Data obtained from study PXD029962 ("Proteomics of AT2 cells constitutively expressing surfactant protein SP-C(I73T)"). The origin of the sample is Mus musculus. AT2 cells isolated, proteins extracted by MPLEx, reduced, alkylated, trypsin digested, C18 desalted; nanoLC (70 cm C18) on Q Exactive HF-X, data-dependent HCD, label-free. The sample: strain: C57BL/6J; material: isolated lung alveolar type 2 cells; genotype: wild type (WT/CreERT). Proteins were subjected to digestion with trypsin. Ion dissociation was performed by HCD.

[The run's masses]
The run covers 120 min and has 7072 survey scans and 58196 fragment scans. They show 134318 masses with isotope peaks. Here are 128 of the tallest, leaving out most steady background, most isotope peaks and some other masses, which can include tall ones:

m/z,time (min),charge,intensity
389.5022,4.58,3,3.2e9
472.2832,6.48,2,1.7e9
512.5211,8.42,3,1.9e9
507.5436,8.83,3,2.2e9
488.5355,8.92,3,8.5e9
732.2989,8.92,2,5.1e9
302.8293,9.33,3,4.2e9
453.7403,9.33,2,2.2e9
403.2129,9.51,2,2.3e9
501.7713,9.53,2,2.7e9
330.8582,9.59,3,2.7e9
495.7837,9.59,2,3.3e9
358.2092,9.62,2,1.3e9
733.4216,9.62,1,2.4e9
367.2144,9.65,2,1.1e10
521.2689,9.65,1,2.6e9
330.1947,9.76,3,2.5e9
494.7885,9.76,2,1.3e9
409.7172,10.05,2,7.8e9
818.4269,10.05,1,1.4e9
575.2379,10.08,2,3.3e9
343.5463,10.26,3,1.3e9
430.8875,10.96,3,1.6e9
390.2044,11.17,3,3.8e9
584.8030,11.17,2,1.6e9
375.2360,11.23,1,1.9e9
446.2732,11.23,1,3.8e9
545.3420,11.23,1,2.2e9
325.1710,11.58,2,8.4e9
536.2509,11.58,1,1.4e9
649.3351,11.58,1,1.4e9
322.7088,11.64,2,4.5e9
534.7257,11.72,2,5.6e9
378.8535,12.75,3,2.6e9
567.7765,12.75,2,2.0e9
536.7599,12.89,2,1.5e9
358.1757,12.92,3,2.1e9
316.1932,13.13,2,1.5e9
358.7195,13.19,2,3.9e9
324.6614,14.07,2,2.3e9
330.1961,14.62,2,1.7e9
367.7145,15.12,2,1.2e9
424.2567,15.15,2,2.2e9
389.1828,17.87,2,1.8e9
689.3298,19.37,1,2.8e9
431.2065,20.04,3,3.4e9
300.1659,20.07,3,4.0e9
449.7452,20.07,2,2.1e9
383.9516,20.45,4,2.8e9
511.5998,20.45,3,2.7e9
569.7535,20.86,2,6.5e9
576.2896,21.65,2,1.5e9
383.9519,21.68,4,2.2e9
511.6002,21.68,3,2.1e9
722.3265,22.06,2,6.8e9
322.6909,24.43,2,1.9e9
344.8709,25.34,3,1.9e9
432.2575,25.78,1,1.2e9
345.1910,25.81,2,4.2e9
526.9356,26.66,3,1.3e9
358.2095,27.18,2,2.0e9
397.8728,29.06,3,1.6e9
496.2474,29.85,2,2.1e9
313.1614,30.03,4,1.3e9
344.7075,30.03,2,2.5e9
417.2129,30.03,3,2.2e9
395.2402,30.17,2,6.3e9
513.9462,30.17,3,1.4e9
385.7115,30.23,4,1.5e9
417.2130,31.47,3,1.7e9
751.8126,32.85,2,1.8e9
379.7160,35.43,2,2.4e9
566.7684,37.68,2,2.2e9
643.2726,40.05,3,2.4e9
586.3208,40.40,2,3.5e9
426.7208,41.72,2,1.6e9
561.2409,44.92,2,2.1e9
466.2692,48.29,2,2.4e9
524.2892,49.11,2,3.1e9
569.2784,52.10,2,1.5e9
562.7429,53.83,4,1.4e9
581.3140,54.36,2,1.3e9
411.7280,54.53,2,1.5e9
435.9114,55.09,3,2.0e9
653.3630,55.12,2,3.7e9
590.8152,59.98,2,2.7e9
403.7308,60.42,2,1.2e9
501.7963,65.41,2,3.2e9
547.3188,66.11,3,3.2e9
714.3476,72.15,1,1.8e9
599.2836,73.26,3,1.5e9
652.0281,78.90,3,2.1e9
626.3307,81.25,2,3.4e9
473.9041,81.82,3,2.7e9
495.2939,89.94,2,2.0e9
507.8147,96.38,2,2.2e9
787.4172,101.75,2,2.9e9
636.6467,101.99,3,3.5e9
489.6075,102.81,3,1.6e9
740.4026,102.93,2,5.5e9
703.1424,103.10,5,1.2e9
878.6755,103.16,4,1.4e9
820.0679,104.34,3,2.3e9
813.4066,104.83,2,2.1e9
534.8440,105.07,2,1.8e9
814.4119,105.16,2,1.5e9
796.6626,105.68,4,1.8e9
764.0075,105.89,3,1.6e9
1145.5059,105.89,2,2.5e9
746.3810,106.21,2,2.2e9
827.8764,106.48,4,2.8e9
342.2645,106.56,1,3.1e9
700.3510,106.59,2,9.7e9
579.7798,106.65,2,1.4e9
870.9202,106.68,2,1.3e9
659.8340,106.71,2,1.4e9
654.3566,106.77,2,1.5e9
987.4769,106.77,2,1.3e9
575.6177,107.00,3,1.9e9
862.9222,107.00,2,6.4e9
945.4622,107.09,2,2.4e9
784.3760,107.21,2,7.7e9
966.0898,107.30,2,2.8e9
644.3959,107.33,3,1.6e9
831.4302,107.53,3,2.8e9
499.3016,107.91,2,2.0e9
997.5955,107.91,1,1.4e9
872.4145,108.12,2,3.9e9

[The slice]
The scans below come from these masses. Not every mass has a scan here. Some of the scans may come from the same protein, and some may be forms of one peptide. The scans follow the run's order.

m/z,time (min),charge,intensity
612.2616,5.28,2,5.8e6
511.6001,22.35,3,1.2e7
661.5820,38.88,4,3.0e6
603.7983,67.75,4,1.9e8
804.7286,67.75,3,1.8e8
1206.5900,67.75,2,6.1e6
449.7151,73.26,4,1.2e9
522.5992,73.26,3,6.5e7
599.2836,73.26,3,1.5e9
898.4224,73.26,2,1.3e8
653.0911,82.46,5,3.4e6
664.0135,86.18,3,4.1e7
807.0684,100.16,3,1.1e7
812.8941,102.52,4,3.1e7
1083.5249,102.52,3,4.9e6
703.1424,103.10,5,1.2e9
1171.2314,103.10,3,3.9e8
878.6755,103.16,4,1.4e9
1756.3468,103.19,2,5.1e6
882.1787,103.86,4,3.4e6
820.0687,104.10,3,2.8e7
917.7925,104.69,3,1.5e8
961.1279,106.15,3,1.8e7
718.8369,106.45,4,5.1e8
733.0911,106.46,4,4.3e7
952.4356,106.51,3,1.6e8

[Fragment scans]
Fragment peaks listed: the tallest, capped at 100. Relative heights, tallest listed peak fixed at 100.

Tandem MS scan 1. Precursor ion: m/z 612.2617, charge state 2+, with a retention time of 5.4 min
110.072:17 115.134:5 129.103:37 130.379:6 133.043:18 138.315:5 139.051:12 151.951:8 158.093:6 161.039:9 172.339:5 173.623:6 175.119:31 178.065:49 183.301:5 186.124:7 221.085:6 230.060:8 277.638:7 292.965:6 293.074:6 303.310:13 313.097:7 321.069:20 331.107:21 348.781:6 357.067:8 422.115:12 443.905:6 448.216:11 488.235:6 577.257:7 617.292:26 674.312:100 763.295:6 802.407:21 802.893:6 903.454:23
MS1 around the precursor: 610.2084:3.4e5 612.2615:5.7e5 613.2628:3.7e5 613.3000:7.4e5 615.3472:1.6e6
Candidate peptides:
  C[Carbamidomethyl]C[Carbamidomethyl]TKPESE[Carbamidomethyl]R	likely, 70%
Source protein: Albumin (ALB, P02769, Bos taurus), a common contaminant, if the peptide is right
Assigned peaks:
ion	m/z
a1	133.04
y1-NH3	158.09
y1	175.12
a2	293.07
b2	321.07
b3	422.12
y3	448.22
y4	577.26
y5	674.31
y6	802.41
y7	903.45

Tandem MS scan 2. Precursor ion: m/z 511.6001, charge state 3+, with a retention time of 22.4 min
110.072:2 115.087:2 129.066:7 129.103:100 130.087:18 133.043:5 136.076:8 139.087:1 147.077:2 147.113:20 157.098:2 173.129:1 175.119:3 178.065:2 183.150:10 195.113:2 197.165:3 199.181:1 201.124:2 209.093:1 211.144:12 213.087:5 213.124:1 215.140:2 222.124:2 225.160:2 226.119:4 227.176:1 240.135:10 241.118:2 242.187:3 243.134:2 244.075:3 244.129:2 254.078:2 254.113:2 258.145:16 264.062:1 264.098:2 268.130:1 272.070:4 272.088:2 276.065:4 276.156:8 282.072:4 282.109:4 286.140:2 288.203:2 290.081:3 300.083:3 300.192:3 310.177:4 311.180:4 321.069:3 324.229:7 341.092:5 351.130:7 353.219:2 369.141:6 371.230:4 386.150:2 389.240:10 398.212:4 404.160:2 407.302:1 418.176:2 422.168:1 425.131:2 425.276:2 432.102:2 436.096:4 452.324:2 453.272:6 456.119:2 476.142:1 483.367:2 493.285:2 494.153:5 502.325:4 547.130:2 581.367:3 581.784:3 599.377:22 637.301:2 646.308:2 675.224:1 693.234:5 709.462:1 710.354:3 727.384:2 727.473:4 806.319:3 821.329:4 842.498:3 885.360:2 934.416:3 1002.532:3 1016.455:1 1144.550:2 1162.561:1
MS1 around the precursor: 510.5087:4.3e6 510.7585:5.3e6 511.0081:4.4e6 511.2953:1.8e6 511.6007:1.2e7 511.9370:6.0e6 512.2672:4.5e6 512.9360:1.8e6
Candidate peptides:
  LKEC[Carbamidomethyl]C[Carbamidomethyl]DKPLLEK	confident, 99%
Source protein: Albumin (ALB, P02769, Bos taurus), a common contaminant
Assigned peaks:
ion	m/z
y1-H2O	129.10
y1-NH3	130.09
Imm-C(cam)	133.04
y1	147.11
b2-NH3	225.16
b2	242.19
y2-H2O	258.15
y2	276.16
y5++	300.19
internal PLL	324.23
b3-H2O	353.22
b3	371.23
y3	389.24
internal C[Carbamidomethyl]DK	404.16
internal KEC[Carbamidomethyl]	418.18
internal C[Carbamidomethyl]C[Carbamidomethyl]D	436.10
internal KPLL	452.32
internal PLLE	453.27
y4	502.33
y5-H2O	581.37
y9++	581.78
y5	599.38
y10-H2O++	637.30
y10++	646.31
y6-H2O	709.46
y11++	710.35
y6	727.47
b6	806.32
y7	842.50
b7	934.42
y8	1002.53
b9	1144.55
y9	1162.56

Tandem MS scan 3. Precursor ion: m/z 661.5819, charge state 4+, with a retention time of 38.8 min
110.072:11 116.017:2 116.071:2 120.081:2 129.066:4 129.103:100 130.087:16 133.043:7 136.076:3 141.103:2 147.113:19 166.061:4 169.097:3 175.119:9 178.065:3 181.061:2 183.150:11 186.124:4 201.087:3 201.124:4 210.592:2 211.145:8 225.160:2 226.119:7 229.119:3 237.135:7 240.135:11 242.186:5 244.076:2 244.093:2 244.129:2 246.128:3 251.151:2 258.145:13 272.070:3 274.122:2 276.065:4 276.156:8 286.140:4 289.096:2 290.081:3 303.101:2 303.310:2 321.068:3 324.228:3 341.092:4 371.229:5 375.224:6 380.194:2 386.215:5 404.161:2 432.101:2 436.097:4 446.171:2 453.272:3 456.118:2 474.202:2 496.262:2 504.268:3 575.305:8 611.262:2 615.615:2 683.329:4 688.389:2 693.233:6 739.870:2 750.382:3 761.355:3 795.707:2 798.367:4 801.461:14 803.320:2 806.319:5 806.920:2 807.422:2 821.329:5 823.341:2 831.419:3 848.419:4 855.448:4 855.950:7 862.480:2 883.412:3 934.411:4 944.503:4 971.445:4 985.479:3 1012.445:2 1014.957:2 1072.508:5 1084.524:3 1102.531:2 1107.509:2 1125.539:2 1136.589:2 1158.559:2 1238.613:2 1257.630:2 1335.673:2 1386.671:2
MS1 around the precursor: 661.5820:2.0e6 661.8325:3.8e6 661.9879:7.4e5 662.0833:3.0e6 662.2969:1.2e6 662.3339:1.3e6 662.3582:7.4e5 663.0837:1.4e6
Compared with scan 2, the neutral mass is about 1110.52 Da heavier. Shared peaks include scan 2's b2, b3, b6, b7, y1 and y2. Shifted by that mass, divided by the ion's charge: scan 2's y5++ to 855.45 (y14++ here).
Candidate peptides:
  LKEC[Carbamidomethyl]C[Carbamidomethyl]DKPLLEK[Carbamidomethyl]SHC[Carbamidomethyl]IAEVEK	likely, 70%
Source protein: Albumin (ALB, P02769, Bos taurus), a common contaminant, if the peptide is right
Assigned peaks:
ion	m/z
Imm-H	110.07
y1-H2O	129.10
y1-NH3	130.09
Imm-C(cam)	133.04
y1	147.11
b2-NH3	225.16
b2	242.19
y2-H2O	258.15
y2	276.16
internal PLL	324.23
b3	371.23
y3	375.22
internal C[Carbamidomethyl]DK	404.16
internal C[Carbamidomethyl]C[Carbamidomethyl]D	436.10
internal PLLE	453.27
internal C[Carbamidomethyl]IAE	474.20
y4	504.27
y5	575.31
y6	688.39
y12++	750.38
b6	806.32
y13++	806.92
y13++ M+1	807.42
y7	848.42
y14++	855.45
y14++ M+1	855.95
b7	934.41
y8	985.48
y9	1072.51
b10	1257.63
b11	1386.67

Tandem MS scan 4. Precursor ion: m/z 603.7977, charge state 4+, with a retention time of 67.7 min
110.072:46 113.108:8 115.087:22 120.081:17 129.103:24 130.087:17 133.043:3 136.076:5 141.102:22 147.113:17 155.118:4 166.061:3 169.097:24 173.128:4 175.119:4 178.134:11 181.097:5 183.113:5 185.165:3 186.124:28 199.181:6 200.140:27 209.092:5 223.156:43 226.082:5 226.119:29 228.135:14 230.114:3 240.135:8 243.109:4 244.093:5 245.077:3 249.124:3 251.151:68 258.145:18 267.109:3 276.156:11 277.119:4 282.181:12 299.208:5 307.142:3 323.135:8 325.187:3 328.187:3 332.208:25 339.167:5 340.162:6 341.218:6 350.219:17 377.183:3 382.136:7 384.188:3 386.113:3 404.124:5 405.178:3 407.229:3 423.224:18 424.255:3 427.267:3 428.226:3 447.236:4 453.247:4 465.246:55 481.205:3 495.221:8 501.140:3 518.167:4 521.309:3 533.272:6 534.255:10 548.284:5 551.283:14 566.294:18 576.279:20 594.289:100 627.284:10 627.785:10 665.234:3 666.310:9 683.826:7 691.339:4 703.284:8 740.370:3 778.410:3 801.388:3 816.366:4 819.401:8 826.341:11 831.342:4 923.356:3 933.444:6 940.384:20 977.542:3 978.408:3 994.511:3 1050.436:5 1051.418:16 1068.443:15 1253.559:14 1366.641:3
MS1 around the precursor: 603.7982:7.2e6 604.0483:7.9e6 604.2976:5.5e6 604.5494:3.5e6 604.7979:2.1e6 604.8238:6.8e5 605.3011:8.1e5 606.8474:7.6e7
Candidate peptides:
  HLVDEPQNLIK[Carbamidomethyl]QNC[Carbamidomethyl]DQFEK	probable, 90%
Source protein: Albumin (ALB, P02769, Bos taurus), a common contaminant
Assigned peaks:
ion	m/z
Imm-H	110.07
Imm-F	120.08
y1-H2O	129.10
y1-NH3	130.09
Imm-C(cam)	133.04
y1	147.11
internal NL-CO	200.14
a2	223.16
internal PQ	226.12
internal NL	228.14
internal QN	243.11
internal DQ	244.09
internal DE	245.08
internal FE-CO	249.12
b2	251.15
y2-H2O	258.15
y2	276.16
internal FE	277.12
internal IK[Carbamidomethyl]	299.21
internal LVD	328.19
b3-H2O	332.21
internal PQN	340.16
internal NLI	341.22
b3	350.22
internal C[Carbamidomethyl]DQ	404.12
internal QFE	405.18
y3	423.22
internal IK[Carbamidomethyl]Q	427.27
internal K[Carbamidomethyl]QN	428.23
b4-H2O	447.24
internal PQNL	453.25
b4	465.25
internal QNC[Carbamidomethyl]D	518.17
y4-H2O	533.27
y4-NH3	534.26
y4	551.28
a5	566.29
b5-H2O	576.28
b5	594.29
y9++	627.28
y9++ M+1	627.79
y5	666.31
y10++	683.83
b6	691.34
y11++	740.37
b7-H2O	801.39
b7	819.40
y6	826.34
y7-NH3	923.36
b8	933.44
y7	940.38
y8-H2O	1050.44
y8-NH3	1051.42
y8	1068.44
y9	1253.56
y10	1366.64

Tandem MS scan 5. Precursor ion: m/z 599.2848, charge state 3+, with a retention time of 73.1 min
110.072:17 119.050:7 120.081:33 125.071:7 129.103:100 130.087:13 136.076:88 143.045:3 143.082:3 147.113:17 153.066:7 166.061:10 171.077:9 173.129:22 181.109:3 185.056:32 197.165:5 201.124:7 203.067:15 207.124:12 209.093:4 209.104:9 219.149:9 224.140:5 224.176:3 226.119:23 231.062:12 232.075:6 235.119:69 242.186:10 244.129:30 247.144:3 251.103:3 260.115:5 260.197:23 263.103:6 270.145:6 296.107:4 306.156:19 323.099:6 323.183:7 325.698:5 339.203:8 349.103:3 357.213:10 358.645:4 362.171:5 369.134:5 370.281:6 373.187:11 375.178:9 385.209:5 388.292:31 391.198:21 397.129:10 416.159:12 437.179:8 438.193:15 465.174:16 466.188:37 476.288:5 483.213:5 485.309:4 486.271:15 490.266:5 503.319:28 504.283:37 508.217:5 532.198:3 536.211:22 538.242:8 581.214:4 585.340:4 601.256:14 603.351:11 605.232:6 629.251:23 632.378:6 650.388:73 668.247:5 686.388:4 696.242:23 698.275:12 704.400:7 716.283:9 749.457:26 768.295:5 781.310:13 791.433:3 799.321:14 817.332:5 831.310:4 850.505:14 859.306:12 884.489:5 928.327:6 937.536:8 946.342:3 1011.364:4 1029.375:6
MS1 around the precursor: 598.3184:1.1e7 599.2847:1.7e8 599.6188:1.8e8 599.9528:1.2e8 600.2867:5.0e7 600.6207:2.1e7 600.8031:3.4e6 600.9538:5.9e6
Candidate peptides:
  DDPHAC[Carbamidomethyl]YSTVFDKLK	confident, 99%
Source protein: Albumin (ALB, P02769, Bos taurus), a common contaminant
Assigned peaks:
ion	m/z
Imm-H	110.07
Imm-F	120.08
y1-H2O	129.10
y1-NH3	130.09
Imm-Y	136.08
y1	147.11
a2	203.07
b2	231.06
y2-H2O	242.19
y2	260.20
internal PHA	306.16
y5++	325.70
internal DKL	357.21
internal VFD	362.17
internal HAC[Carbamidomethyl]	369.13
y3-H2O	370.28
y3	388.29
internal FDK	391.20
a4	437.18
b4	465.17
internal PHAC[Carbamidomethyl]	466.19
y4-H2O	485.31
internal VFDK	490.27
y4	503.32
internal FDKL	504.28
a5	508.22
internal HAC[Carbamidomethyl]Y	532.20
b5	536.21
internal PHAC[Carbamidomethyl]Y	629.25
y5-H2O	632.38
y5	650.39
a6	668.25
b6	696.24
internal PHAC[Carbamidomethyl]YS	716.28
y6	749.46
a7	831.31
y7	850.51
b7	859.31
b8-H2O	928.33
y8	937.54
b8	946.34
b9-H2O	1029.38

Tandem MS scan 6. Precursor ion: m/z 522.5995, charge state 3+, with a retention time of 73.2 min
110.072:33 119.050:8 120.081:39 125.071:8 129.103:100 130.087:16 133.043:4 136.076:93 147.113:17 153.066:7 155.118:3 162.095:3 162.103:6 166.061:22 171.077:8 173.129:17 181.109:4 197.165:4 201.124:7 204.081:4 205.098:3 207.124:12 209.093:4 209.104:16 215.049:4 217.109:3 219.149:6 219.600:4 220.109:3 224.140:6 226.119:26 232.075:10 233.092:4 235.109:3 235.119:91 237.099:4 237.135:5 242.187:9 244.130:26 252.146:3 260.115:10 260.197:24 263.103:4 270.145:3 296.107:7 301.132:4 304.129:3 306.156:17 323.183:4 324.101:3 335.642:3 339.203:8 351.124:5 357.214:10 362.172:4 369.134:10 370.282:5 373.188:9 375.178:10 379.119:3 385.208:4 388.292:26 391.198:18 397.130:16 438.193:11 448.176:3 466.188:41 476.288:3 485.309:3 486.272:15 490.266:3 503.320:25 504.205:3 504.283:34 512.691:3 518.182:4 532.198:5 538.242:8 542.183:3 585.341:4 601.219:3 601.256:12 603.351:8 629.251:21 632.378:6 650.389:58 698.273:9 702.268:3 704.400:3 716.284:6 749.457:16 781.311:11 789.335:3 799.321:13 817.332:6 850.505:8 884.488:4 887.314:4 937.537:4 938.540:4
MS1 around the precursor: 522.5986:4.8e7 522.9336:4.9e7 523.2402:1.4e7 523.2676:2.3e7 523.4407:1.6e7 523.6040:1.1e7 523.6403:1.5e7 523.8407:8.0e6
Compared with scan 5, this peptide measures about 230.06 Da lighter. The two peak together, so the shorter may have broken off the longer in the ion source. The peaks in common include that scan's y1, y2, y3, y4, y5, y6, y7 and y8. Moved by the same mass: scan 5's b4 to 235.12 (b2 here), b5 to 306.16 (b3 here), b6 to 466.19 (b4 here), b7 to 629.25 (b5 here), b8 to 716.28 (b6 here).
Candidate peptides:
  PHAC[Carbamidomethyl]YSTVFDKLK	confident, 99%
Source protein: Albumin (ALB, P02769, Bos taurus), a common contaminant
Assigned peaks:
ion	m/z
Imm-H	110.07
Imm-F	120.08
y1-H2O	129.10
y1-NH3	130.09
Imm-C(cam)	133.04
Imm-Y	136.08
y1	147.11
internal TV-CO	173.13
internal HA-CO	181.11
internal TV	201.12
internal AC[Carbamidomethyl]-CO	204.08
a2	207.12
internal HA	209.10
b2-H2O	217.11
internal AC[Carbamidomethyl]	232.08
internal FD-CO	235.11
b2	235.12
y2-H2O	242.19
internal DK	244.13
y2	260.20
internal FD	263.10
internal C[Carbamidomethyl]Y-CO	296.11
b3	306.16
internal C[Carbamidomethyl]Y	324.10
internal DKL	357.21
internal VFD	362.17
internal HAC[Carbamidomethyl]	369.13
y3-H2O	370.28
y3	388.29
internal FDK	391.20
a4	438.19
b4-H2O	448.18
b4	466.19
y4-H2O	485.31
internal VFDK	490.27
y4	503.32
internal FDKL	504.28
internal HAC[Carbamidomethyl]Y	532.20
a5	601.26
b5	629.25
y5-H2O	632.38
y5	650.39
b6-H2O	698.27
b6	716.28
y6	749.46
a7	789.34
b7-H2O	799.32
b7	817.33
y7	850.51
y8	937.54
y8 M+1	938.54

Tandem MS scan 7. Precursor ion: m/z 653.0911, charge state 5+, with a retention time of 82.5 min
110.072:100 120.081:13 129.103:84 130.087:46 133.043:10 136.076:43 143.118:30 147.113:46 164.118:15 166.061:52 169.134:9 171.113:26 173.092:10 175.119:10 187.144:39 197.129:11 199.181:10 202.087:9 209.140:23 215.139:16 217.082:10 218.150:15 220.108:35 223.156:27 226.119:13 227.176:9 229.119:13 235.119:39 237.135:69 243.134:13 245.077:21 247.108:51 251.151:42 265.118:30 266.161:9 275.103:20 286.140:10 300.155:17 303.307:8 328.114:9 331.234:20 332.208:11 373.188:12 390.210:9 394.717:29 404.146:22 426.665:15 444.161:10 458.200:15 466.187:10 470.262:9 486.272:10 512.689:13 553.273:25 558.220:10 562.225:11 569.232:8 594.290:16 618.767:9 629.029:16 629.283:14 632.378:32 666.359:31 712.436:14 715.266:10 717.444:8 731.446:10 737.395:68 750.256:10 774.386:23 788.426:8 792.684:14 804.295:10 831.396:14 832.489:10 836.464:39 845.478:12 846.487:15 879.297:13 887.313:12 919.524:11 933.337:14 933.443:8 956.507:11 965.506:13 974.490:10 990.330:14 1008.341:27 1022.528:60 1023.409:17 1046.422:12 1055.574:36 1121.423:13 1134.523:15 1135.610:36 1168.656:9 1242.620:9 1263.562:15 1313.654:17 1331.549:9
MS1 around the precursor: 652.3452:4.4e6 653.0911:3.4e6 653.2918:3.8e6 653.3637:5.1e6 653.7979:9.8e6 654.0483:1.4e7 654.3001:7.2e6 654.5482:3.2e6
Candidate peptides:
  EYEATLEEC[Carbamidomethyl]C[Carbamidomethyl]AKDDPHAC[Carbamidomethyl]YSTVFD[Dehydrated]KLK	unlikely, 35%
Source protein: Albumin (ALB, P02769, Bos taurus), a common contaminant, if the peptide is right
Assigned peaks:
ion	m/z
Imm-H	110.07
Imm-F	120.08
y1-H2O	129.10
y1-NH3	130.09
Imm-C(cam)	133.04
Imm-Y	136.08
y1	147.11
a2	265.12
b2-H2O	275.10
internal DDP	328.11
internal FD[Dehydrated]K	373.19
b3-H2O	404.15
internal PHAC[Carbamidomethyl]	466.19
internal FD[Dehydrated]KL	486.27
y5	632.38
y6	731.45
y13++	774.39
y7	832.49
y8	919.52
y10	1242.62
y11	1313.65

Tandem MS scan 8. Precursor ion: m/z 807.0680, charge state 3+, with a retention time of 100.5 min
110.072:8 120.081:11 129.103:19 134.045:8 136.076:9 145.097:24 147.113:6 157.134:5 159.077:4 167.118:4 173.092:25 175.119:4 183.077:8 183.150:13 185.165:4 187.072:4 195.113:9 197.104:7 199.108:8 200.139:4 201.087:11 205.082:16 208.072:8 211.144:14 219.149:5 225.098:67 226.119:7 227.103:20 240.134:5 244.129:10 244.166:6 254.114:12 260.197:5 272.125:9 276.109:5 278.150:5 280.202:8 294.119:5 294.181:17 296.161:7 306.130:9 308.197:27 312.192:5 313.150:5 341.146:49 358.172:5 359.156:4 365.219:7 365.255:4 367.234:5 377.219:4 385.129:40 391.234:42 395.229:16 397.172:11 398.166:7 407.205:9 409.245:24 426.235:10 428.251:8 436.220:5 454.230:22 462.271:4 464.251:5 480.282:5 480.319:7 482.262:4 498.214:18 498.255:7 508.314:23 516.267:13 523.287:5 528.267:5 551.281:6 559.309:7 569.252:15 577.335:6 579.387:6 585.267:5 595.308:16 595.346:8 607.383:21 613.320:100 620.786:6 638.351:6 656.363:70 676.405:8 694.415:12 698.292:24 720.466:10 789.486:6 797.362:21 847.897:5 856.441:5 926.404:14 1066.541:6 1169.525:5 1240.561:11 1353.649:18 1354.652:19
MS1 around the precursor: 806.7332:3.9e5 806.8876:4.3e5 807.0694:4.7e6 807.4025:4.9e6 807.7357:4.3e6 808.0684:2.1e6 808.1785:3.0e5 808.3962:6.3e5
Candidate peptides:
  SHC[Carbamidomethyl]IAEVEKDAIPENLPPLTAD	confident, 99%
Source protein: Albumin (ALB, P02769, Bos taurus), a common contaminant
Assigned peaks:
ion	m/z
Imm-H	110.07
y1	134.05
y2-H2O	187.07
a2	197.10
y2	205.08
b2	225.10
internal PLT-H2O	294.18
y3	306.13
internal LPP	308.20
internal PLT	312.19
internal PEN	341.15
b3	385.13
internal PPLT	409.25
internal KDAI	428.25
internal IPEN	454.23
internal PPLTA	480.28
b4	498.21
y5-H2O	498.26
y5	516.27
internal PENLP	551.28
b5	569.25
b10++	585.27
y6-H2O	595.31
y6	613.32
b11++	620.79
b6	698.29
b7	797.36
b8	926.40
y10	1066.54
b10	1169.53
b11	1240.56
b12	1353.65
b12 M+1	1354.65

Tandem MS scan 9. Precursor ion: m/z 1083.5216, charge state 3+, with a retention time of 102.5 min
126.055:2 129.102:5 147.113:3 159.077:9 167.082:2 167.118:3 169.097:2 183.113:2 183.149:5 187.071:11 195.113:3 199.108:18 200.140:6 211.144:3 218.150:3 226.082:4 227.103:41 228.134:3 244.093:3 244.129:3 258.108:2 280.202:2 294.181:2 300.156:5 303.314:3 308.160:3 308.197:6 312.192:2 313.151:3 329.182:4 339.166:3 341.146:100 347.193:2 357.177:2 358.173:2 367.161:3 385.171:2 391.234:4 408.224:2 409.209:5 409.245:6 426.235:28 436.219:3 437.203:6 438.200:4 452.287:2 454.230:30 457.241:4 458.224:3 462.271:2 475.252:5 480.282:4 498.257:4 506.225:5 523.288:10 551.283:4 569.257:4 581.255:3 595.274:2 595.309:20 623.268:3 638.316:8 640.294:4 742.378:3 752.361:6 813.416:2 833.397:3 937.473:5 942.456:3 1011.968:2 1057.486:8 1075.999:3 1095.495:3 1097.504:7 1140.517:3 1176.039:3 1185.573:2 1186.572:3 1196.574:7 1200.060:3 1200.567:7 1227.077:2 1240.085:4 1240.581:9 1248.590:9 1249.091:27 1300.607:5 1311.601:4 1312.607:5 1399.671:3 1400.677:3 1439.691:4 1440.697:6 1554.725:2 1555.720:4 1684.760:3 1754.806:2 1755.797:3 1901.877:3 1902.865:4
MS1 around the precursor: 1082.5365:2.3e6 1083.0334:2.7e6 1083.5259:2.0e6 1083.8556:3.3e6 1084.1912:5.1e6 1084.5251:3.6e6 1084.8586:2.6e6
Candidate peptides:
  DAIPENLPPLTADFAEDKDVC[Carbamidomethyl]K[Carbamidomethyl]NYQEAK	probable, 90%
Source protein: Albumin (ALB, P02769, Bos taurus), a common contaminant
Assigned peaks:
ion	m/z
y1-H2O	129.10
y1	147.11
a2	159.08
b2	187.07
y2-H2O	200.14
y2	218.15
internal PLT-H2O	294.18
b3	300.16
internal LPP	308.20
internal PLT	312.19
y3-H2O	329.18
internal ENL-H2O	339.17
internal PEN	341.15
y3	347.19
internal ENL	357.18
internal PPLT	409.25
internal IPEN	454.23
y4-H2O	457.24
y4-NH3	458.22
y4	475.25
internal PPLTA	480.28
internal PLTAD	498.26
internal PENLP	551.28
internal PPLTAD	595.31
b6-NH3	623.27
y5	638.32
b6	640.29
y6	752.36
b8-NH3	833.40
y7	937.47
y8	1097.50
y9	1196.57
y20++	1200.06
y20++ M+1	1200.57
b22-H2O++	1240.09
b22-NH3++	1240.58
y21++	1248.59
b22++	1249.09
y10	1311.60
y10 M+1	1312.61
y11	1439.69
y11 M+1	1440.70
y12	1554.73
y12 M+1	1555.72
y14	1754.81
y14 M+1	1755.80
y15	1901.88
y15 M+1	1902.87

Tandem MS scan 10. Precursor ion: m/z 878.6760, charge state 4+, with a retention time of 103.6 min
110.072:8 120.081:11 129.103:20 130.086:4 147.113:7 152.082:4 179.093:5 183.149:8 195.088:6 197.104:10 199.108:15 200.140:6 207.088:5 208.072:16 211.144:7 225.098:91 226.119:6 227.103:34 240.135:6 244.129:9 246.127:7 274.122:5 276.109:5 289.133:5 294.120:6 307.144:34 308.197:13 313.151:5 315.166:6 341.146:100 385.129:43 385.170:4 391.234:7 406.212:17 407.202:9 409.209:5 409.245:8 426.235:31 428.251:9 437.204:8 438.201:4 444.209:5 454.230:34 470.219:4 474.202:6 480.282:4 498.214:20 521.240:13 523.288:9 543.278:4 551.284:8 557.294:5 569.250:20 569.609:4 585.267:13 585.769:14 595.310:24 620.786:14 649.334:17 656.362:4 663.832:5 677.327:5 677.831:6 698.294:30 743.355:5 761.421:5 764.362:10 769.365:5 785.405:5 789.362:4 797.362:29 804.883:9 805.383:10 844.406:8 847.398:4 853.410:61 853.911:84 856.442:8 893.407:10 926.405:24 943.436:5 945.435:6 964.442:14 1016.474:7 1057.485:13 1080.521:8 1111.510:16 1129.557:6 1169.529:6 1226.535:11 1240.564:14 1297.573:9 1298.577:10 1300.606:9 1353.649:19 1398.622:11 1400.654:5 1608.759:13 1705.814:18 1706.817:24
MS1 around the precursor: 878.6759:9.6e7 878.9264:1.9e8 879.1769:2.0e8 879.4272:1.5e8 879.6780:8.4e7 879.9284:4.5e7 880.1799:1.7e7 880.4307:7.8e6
Against scan 8, this peptide measures about 1092.49 Da heavier. Recurring here: that scan's b6, b7, b8, b10, b10++, b11, b11++ and b12. Shifted by that mass: scan 8's y1 to 1226.54 (y10 here), y2 to 1297.57 (y11 here), y3 to 1398.62 (y12 here), y5 to 1608.76 (y14 here), y6 to 1705.81 (y15 here).
Candidate peptides:
  SHC[Carbamidomethyl]IAEVEKDAIPENLPPLTADFAEDKDVC[Carbamidomethyl]K	confident, 99%
Source protein: Albumin (ALB, P02769, Bos taurus), a common contaminant
Assigned peaks:
ion	m/z
Imm-H	110.07
Imm-F	120.08
y1-H2O	129.10
y1-NH3	130.09
y1	147.11
internal IP-CO	183.15
a2	197.10
internal PE-CO	199.11
b2-H2O	207.09
internal IP	211.14
b2	225.10
internal PE	227.10
internal KD	244.13
internal C[Carbamidomethyl]I-CO	246.13
internal C[Carbamidomethyl]I	274.12
y2-H2O	289.13
y2	307.14
internal LPP	308.20
internal KDA	315.17
internal PEN	341.15
b3	385.13
y3	406.21
internal PPLT	409.25
internal KDAI	428.25
y7-H2O++	438.20
internal EKDA	444.21
internal IPEN	454.23
a4	470.22
internal C[Carbamidomethyl]IAE	474.20
internal PPLTA	480.28
b4	498.21
y4	521.24
internal PENLP	551.28
b5	569.25
b10++	585.27
b10++ M+1	585.77
internal PPLTAD	595.31
b11++	620.79
y5	649.33
b12++	677.33
b12++ M+1	677.83
b6	698.29
y6	764.36
a7	769.37
b7	797.36
y14++	804.88
y14++ M+1	805.38
y15-H2O++	844.41
b15++	847.40
y15++	853.41
y15++ M+1	853.91
y7	893.41
b8	926.41
y8	964.44
y9	1111.51
b10	1169.53
y10	1226.54
b11	1240.56
y11	1297.57
y11 M+1	1298.58
b12	1353.65
y12	1398.62
y14	1608.76
y15	1705.81
y15 M+1	1706.82

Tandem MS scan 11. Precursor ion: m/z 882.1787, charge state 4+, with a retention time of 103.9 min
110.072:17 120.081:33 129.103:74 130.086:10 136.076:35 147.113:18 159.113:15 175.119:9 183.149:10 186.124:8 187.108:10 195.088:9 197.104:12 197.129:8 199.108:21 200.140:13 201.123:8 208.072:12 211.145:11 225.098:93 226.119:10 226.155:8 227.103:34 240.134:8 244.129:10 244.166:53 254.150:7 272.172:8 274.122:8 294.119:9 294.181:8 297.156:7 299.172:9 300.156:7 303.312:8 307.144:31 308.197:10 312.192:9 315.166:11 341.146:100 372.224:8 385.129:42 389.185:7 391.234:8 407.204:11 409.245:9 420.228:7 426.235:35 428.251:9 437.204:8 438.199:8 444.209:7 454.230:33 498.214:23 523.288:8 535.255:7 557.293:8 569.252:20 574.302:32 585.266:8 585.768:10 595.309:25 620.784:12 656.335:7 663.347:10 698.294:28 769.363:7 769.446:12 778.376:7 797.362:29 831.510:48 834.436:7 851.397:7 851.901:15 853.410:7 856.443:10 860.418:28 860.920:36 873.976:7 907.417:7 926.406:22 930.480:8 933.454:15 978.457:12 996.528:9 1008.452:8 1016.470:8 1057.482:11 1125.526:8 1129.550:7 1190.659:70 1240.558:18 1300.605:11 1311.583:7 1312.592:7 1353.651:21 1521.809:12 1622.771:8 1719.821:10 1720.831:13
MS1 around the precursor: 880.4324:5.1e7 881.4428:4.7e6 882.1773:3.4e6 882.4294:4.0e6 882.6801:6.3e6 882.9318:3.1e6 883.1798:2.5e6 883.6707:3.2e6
Candidate peptides: none found

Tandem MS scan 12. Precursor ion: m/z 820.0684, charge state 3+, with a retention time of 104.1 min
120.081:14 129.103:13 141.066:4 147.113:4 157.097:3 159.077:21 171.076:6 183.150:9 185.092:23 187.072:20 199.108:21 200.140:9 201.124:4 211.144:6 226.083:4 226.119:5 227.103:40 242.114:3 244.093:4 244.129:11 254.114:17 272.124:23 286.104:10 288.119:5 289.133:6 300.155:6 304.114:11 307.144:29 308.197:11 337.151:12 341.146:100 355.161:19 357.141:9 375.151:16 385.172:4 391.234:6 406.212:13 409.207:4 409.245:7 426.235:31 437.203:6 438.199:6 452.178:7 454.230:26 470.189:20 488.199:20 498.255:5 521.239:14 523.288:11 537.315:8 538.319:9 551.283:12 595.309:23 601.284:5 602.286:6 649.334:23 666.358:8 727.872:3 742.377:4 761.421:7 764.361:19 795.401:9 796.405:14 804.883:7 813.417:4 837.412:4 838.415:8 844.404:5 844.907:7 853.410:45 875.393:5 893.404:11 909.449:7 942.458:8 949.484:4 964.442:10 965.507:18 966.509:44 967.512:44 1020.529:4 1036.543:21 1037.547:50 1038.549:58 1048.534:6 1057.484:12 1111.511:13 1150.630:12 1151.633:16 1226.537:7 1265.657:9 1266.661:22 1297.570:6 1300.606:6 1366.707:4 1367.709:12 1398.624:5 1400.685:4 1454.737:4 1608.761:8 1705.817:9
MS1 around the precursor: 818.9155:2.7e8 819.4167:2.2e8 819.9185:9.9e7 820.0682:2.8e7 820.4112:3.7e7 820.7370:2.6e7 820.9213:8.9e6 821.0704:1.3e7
Relative to scan 9, the neutral mass is about 790.36 Da lighter. Shared peaks include scan 9's b2, b3 and y1. Moved by the same mass: that scan's y8 to 307.14 (y2 here), y9 to 406.21 (y3 here), y10 to 521.24 (y4 here), y11 to 649.33 (y5 here), y12 to 764.36 (y6 here).
Candidate peptides:
  DAIPENLPPLTADFAEDKDVC[Carbamidomethyl]K	confident, 99%
Source protein: Albumin (ALB, P02769, Bos taurus), a common contaminant
Assigned peaks:
ion	m/z
Imm-F	120.08
y1-H2O	129.10
y1	147.11
a2	159.08
b2	187.07
internal TAD	288.12
y2-H2O	289.13
b3	300.16
y2	307.14
internal LPP	308.20
internal PEN	341.15
y3	406.21
internal PPLT	409.25
y7-H2O++	438.20
internal IPEN	454.23
internal EDKD	488.20
internal PLTAD	498.26
y4	521.24
internal PENLP	551.28
internal PPLTAD	595.31
y5	649.33
y6	764.36
y14++	804.88
y15-H2O++	844.40
y15-H2O++ M+1	844.91
y15++	853.41
y7-H2O	875.39
y7	893.40
y8	964.44
y9	1111.51
y10	1226.54
y11	1297.57
y12	1398.62
y14	1608.76
y15	1705.82

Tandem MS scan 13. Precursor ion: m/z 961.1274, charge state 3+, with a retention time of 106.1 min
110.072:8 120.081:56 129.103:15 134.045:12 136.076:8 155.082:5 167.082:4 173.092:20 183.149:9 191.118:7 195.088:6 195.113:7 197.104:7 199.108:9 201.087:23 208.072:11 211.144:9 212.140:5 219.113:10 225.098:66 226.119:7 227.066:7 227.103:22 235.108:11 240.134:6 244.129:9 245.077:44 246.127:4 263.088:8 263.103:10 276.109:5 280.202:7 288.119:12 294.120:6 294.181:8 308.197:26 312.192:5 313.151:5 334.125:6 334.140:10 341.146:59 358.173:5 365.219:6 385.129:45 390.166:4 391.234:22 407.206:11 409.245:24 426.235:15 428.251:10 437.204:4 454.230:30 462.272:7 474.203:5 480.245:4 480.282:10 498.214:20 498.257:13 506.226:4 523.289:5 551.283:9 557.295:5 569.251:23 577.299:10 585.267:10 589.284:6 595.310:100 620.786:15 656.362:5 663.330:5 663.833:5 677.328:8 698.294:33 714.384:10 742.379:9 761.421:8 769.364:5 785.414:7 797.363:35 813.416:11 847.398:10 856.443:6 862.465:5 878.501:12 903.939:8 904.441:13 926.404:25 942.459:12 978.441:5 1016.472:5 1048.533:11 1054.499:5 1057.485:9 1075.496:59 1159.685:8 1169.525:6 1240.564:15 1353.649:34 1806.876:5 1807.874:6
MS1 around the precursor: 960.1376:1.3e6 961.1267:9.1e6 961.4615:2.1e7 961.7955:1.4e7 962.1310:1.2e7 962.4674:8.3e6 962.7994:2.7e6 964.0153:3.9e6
Relative to scan 8, the neutral mass is about 462.18 Da heavier. Shared peaks include that scan's b7, b8, b10, b10++, b11, b11++, b12 and y1. Shifted by that mass: scan 8's y5 to 978.44 (y9 here), y6 to 1075.50 (y10 here).
Candidate peptides:
  SHC[Carbamidomethyl]IAEVEKDAIPENLPPLTADFAED	confident, 99%
Source protein: Albumin (ALB, P02769, Bos taurus), a common contaminant
Assigned peaks:
ion	m/z
Imm-H	110.07
Imm-F	120.08
y1	134.05
internal TA-H2O	155.08
internal TA	173.09
internal IP-CO	183.15
internal FA-CO	191.12
internal PP	195.11
a2	197.10
internal PE-CO	199.11
internal AE	201.09
internal IP	211.14
internal FA	219.11
b2	225.10
internal PE	227.10
internal DF-CO	235.11
internal KD	244.13
y2-H2O	245.08
y2	263.09
internal DF	263.10
internal TAD	288.12
internal PLT-H2O	294.18
internal LPP	308.20
internal PLT	312.19
y3	334.13
internal ADF	334.14
internal PEN	341.15
b3	385.13
internal PPLT	409.25
internal KDAI	428.25
internal IPEN	454.23
internal C[Carbamidomethyl]IAE	474.20
internal PPLTA	480.28
b4	498.21
internal PLTAD	498.26
internal PENLP	551.28
b5	569.25
b10++	585.27
internal PPLTAD	595.31
b11++	620.79
b12++	677.33
b6	698.29
a7	769.36
b7	797.36
b15++	847.40
b16++	903.94
b16++ M+1	904.44
b8	926.40
y9	978.44
b19-H2O++	1048.53
b9	1054.50
y10-H2O	1057.49
y10	1075.50
b10	1169.53
b11	1240.56
b12	1353.65
b16	1806.88
b16 M+1	1807.87

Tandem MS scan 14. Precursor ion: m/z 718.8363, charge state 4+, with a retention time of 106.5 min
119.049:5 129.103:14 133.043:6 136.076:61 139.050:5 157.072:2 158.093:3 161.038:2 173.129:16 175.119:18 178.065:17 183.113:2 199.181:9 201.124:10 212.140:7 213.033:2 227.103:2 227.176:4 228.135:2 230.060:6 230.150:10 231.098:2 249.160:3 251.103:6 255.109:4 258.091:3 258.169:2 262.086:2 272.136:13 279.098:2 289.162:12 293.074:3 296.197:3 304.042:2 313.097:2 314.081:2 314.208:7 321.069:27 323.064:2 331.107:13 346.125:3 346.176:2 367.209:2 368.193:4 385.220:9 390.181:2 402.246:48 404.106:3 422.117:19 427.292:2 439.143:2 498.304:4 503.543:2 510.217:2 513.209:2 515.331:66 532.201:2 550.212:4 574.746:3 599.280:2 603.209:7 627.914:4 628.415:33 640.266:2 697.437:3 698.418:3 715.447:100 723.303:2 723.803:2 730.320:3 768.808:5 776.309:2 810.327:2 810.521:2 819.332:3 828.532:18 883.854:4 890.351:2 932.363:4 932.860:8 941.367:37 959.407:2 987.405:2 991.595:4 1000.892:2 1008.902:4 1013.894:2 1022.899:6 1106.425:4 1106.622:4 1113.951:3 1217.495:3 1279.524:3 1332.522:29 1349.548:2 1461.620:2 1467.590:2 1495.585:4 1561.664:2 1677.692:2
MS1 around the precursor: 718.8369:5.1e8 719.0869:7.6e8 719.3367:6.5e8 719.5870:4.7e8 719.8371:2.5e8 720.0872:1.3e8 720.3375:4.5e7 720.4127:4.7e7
Candidate peptides:
  C[Carbamidomethyl]C[Carbamidomethyl]TKPESERMPC[Carbamidomethyl]TEDYLSLILNR	confident, 99%
Source protein: Albumin (ALB, P02769, Bos taurus), a common contaminant
Assigned peaks:
ion	m/z
a1	133.04
Imm-Y	136.08
y1-NH3	158.09
internal LS-CO	173.13
y1	175.12
internal LS-H2O	183.11
internal LI-CO	199.18
internal LS	201.12
internal TK-H2O	212.14
internal PE	227.10
internal LI	227.18
internal LN	228.14
internal TK	230.15
internal TE	231.10
internal DY-CO	251.10
internal PC[Carbamidomethyl]	258.09
y4++	258.17
internal C[Carbamidomethyl]T	262.09
y2-NH3	272.14
internal DY	279.10
y2	289.16
a2	293.07
internal LSL-H2O	296.20
internal LSL	314.21
b2	321.07
internal ESE	346.13
y3-NH3	385.22
internal C[Carbamidomethyl]TK	390.18
y3	402.25
b3-H2O	404.11
b3	422.12
internal LSLI	427.29
y4-NH3	498.30
y4	515.33
b4-H2O	532.20
b4	550.21
b9++	574.75
internal PESER	599.28
internal PC[Carbamidomethyl]TED	603.21
b15+++	627.91
y5	628.42
b10++	640.27
y6-H2O	697.44
y6-NH3	698.42
y6	715.45
internal PESERM	730.32
b12++	768.81
b6	776.31
b13-H2O++	810.33
y7-H2O	810.52
b13++	819.33
y7	828.53
b14++	883.85
b15-H2O++	932.36
b15-NH3++	932.86
b15++	941.37
y8	991.60
b16-H2O++	1013.89
b16++	1022.90
y9	1106.62
b18-H2O++	1113.95
b10	1279.52

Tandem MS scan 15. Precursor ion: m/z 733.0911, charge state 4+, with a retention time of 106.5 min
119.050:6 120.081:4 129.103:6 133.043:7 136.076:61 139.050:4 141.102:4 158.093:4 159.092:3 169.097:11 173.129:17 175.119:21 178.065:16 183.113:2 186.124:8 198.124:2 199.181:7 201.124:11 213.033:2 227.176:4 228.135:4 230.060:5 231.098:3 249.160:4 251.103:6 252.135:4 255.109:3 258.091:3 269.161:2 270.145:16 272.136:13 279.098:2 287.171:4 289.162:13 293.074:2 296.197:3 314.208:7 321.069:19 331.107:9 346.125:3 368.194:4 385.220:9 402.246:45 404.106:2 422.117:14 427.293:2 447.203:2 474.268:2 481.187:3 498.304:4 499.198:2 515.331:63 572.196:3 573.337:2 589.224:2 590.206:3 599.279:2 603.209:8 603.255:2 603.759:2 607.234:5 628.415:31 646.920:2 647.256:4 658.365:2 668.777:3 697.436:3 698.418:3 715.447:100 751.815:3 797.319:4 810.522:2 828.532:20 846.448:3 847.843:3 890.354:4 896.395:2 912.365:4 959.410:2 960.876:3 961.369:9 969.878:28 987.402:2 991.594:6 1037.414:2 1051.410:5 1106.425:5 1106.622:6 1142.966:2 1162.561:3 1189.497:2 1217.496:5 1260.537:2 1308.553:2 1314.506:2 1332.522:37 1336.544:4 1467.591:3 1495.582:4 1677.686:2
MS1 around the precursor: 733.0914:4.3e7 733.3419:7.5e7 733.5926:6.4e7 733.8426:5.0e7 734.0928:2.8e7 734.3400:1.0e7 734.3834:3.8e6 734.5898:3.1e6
Relative to scan 14, the neutral mass is about 57.02 Da heavier. Recurring here: that scan's y2, y3, y4, y5, y6, y7, y8 and y9. Moved by the same mass, divided by the ion's charge: scan 14's b4 to 607.23, b9++ to 603.26, b10 to 1336.54, b10++ to 668.78, b12++ to 797.32.
Candidate peptides:
  C[Carbamidomethyl]C[Carbamidomethyl]TK[Carbamidomethyl]PESERMPC[Carbamidomethyl]TEDYLSLILNR	likely, 75%
Source protein: Albumin (ALB, P02769, Bos taurus), a common contaminant, if the peptide is right
Assigned peaks:
ion	m/z
a1	133.04
Imm-Y	136.08
y1-NH3	158.09
internal LS-CO	173.13
y1	175.12
internal LS-H2O	183.11
internal LI-CO	199.18
internal LS	201.12
internal LI	227.18
internal LN	228.14
internal TE	231.10
internal DY-CO	251.10
internal PC[Carbamidomethyl]	258.09
internal TK[Carbamidomethyl]-H2O	269.16
y2-NH3	272.14
internal DY	279.10
internal TK[Carbamidomethyl]	287.17
y2	289.16
a2	293.07
internal LSL-H2O	296.20
internal LSL	314.21
b2	321.07
internal ESE	346.13
y3-NH3	385.22
y3	402.25
b3-H2O	404.11
b3	422.12
internal LSLI	427.29
internal C[Carbamidomethyl]TK[Carbamidomethyl]	447.20
y4-NH3	498.30
y4	515.33
b4-H2O	589.22
b4-NH3	590.21
internal PESER	599.28
internal PC[Carbamidomethyl]TED	603.21
b9++	603.26
b9++ M+1	603.76
b4	607.23
y5	628.42
b15+++	646.92
b15+++ M+1	647.26
b10++	668.78
y6-H2O	697.44
y6-NH3	698.42
y6	715.45
b12++	797.32
y7-H2O	810.52
y7	828.53
b13++	847.84
b14++	912.37
b15-H2O++	960.88
b15-NH3++	961.37
b15++	969.88
y8	991.59
b16++	1051.41
y9	1106.62
a10	1308.55
b10	1336.54

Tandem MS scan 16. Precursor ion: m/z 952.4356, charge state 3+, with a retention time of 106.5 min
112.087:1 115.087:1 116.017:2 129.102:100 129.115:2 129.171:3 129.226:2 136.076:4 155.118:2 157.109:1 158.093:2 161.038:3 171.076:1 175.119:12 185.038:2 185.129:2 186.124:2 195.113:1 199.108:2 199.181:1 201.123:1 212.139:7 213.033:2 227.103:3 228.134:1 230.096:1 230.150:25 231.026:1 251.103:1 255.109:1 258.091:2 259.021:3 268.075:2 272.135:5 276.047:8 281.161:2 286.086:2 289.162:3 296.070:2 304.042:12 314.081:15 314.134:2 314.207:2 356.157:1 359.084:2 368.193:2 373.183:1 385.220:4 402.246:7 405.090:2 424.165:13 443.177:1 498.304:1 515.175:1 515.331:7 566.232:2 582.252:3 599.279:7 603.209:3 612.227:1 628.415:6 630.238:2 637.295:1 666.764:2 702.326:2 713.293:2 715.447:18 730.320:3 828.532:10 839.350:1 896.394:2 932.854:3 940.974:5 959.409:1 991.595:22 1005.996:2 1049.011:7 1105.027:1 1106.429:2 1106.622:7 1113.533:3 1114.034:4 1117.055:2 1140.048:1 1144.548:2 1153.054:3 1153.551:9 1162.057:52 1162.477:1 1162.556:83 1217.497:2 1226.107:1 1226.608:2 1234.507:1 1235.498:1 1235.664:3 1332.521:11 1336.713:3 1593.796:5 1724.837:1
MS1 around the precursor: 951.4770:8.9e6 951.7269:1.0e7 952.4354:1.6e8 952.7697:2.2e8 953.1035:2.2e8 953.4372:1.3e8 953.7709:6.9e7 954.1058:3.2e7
Candidate peptides: unidentified

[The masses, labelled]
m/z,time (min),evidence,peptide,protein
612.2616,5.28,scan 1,C[Carbamidomethyl]C[Carbamidomethyl]TKPESE[Carbamidomethyl]R (uncertain),"ALB of Bos taurus, a contaminant, if the peptide is right"
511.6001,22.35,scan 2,LKEC[Carbamidomethyl]C[Carbamidomethyl]DKPLLEK,"ALB of Bos taurus, a contaminant"
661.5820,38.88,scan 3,LKEC[Carbamidomethyl]C[Carbamidomethyl]DKPLLEK[Carbamidomethyl]SHC[Carbamidomethyl]IAEVEK (uncertain),"ALB of Bos taurus, a contaminant, if the peptide is right"
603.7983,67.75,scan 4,HLVDEPQNLIK[Carbamidomethyl]QNC[Carbamidomethyl]DQFEK,"ALB of Bos taurus, a contaminant"
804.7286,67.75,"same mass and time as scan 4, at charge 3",HLVDEPQNLIK[Carbamidomethyl]QNC[Carbamidomethyl]DQFEK,"ALB of Bos taurus, a contaminant"
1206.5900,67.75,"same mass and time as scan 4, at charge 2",HLVDEPQNLIK[Carbamidomethyl]QNC[Carbamidomethyl]DQFEK,"ALB of Bos taurus, a contaminant"
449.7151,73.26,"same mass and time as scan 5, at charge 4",DDPHAC[Carbamidomethyl]YSTVFDKLK,"ALB of Bos taurus, a contaminant"
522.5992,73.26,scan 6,PHAC[Carbamidomethyl]YSTVFDKLK,"ALB of Bos taurus, a contaminant"
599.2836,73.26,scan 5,DDPHAC[Carbamidomethyl]YSTVFDKLK,"ALB of Bos taurus, a contaminant"
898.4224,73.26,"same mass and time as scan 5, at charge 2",DDPHAC[Carbamidomethyl]YSTVFDKLK,"ALB of Bos taurus, a contaminant"
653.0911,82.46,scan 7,EYEATLEEC[Carbamidomethyl]C[Carbamidomethyl]AKDDPHAC[Carbamidomethyl]YSTVFD[Dehydrated]KLK (only a guess),"ALB of Bos taurus, a contaminant, if the peptide is right"
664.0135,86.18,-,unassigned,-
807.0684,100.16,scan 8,SHC[Carbamidomethyl]IAEVEKDAIPENLPPLTAD,"ALB of Bos taurus, a contaminant"
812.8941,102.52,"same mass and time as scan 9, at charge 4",DAIPENLPPLTADFAEDKDVC[Carbamidomethyl]K[Carbamidomethyl]NYQEAK,"ALB of Bos taurus, a contaminant"
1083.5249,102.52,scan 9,DAIPENLPPLTADFAEDKDVC[Carbamidomethyl]K[Carbamidomethyl]NYQEAK,"ALB of Bos taurus, a contaminant"
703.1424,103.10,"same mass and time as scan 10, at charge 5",SHC[Carbamidomethyl]IAEVEKDAIPENLPPLTADFAEDKDVC[Carbamidomethyl]K,"ALB of Bos taurus, a contaminant"
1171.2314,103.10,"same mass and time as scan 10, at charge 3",SHC[Carbamidomethyl]IAEVEKDAIPENLPPLTADFAEDKDVC[Carbamidomethyl]K,"ALB of Bos taurus, a contaminant"
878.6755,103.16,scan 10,SHC[Carbamidomethyl]IAEVEKDAIPENLPPLTADFAEDKDVC[Carbamidomethyl]K,"ALB of Bos taurus, a contaminant"
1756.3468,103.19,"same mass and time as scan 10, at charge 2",SHC[Carbamidomethyl]IAEVEKDAIPENLPPLTADFAEDKDVC[Carbamidomethyl]K,"ALB of Bos taurus, a contaminant"
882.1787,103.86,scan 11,unassigned,-
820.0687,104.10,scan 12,DAIPENLPPLTADFAEDKDVC[Carbamidomethyl]K,"ALB of Bos taurus, a contaminant"
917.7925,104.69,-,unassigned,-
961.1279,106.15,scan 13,SHC[Carbamidomethyl]IAEVEKDAIPENLPPLTADFAED,"ALB of Bos taurus, a contaminant"
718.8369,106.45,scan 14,C[Carbamidomethyl]C[Carbamidomethyl]TKPESERMPC[Carbamidomethyl]TEDYLSLILNR,"ALB of Bos taurus, a contaminant"
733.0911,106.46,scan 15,C[Carbamidomethyl]C[Carbamidomethyl]TK[Carbamidomethyl]PESERMPC[Carbamidomethyl]TEDYLSLILNR (uncertain),"ALB of Bos taurus, a contaminant, if the peptide is right"
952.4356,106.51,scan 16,unassigned,-

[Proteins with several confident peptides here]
- Scans 2, 4, 5, 6, 8, 9, 10, 12, 13 and 14: 10 peptides of Albumin (ALB, P02769, Bos taurus), a common contaminant. These scans cover residues 298-346, 387-420 and 460-482 of its 607 residues. Scans 1, 3, 7 and 15 may belong here too.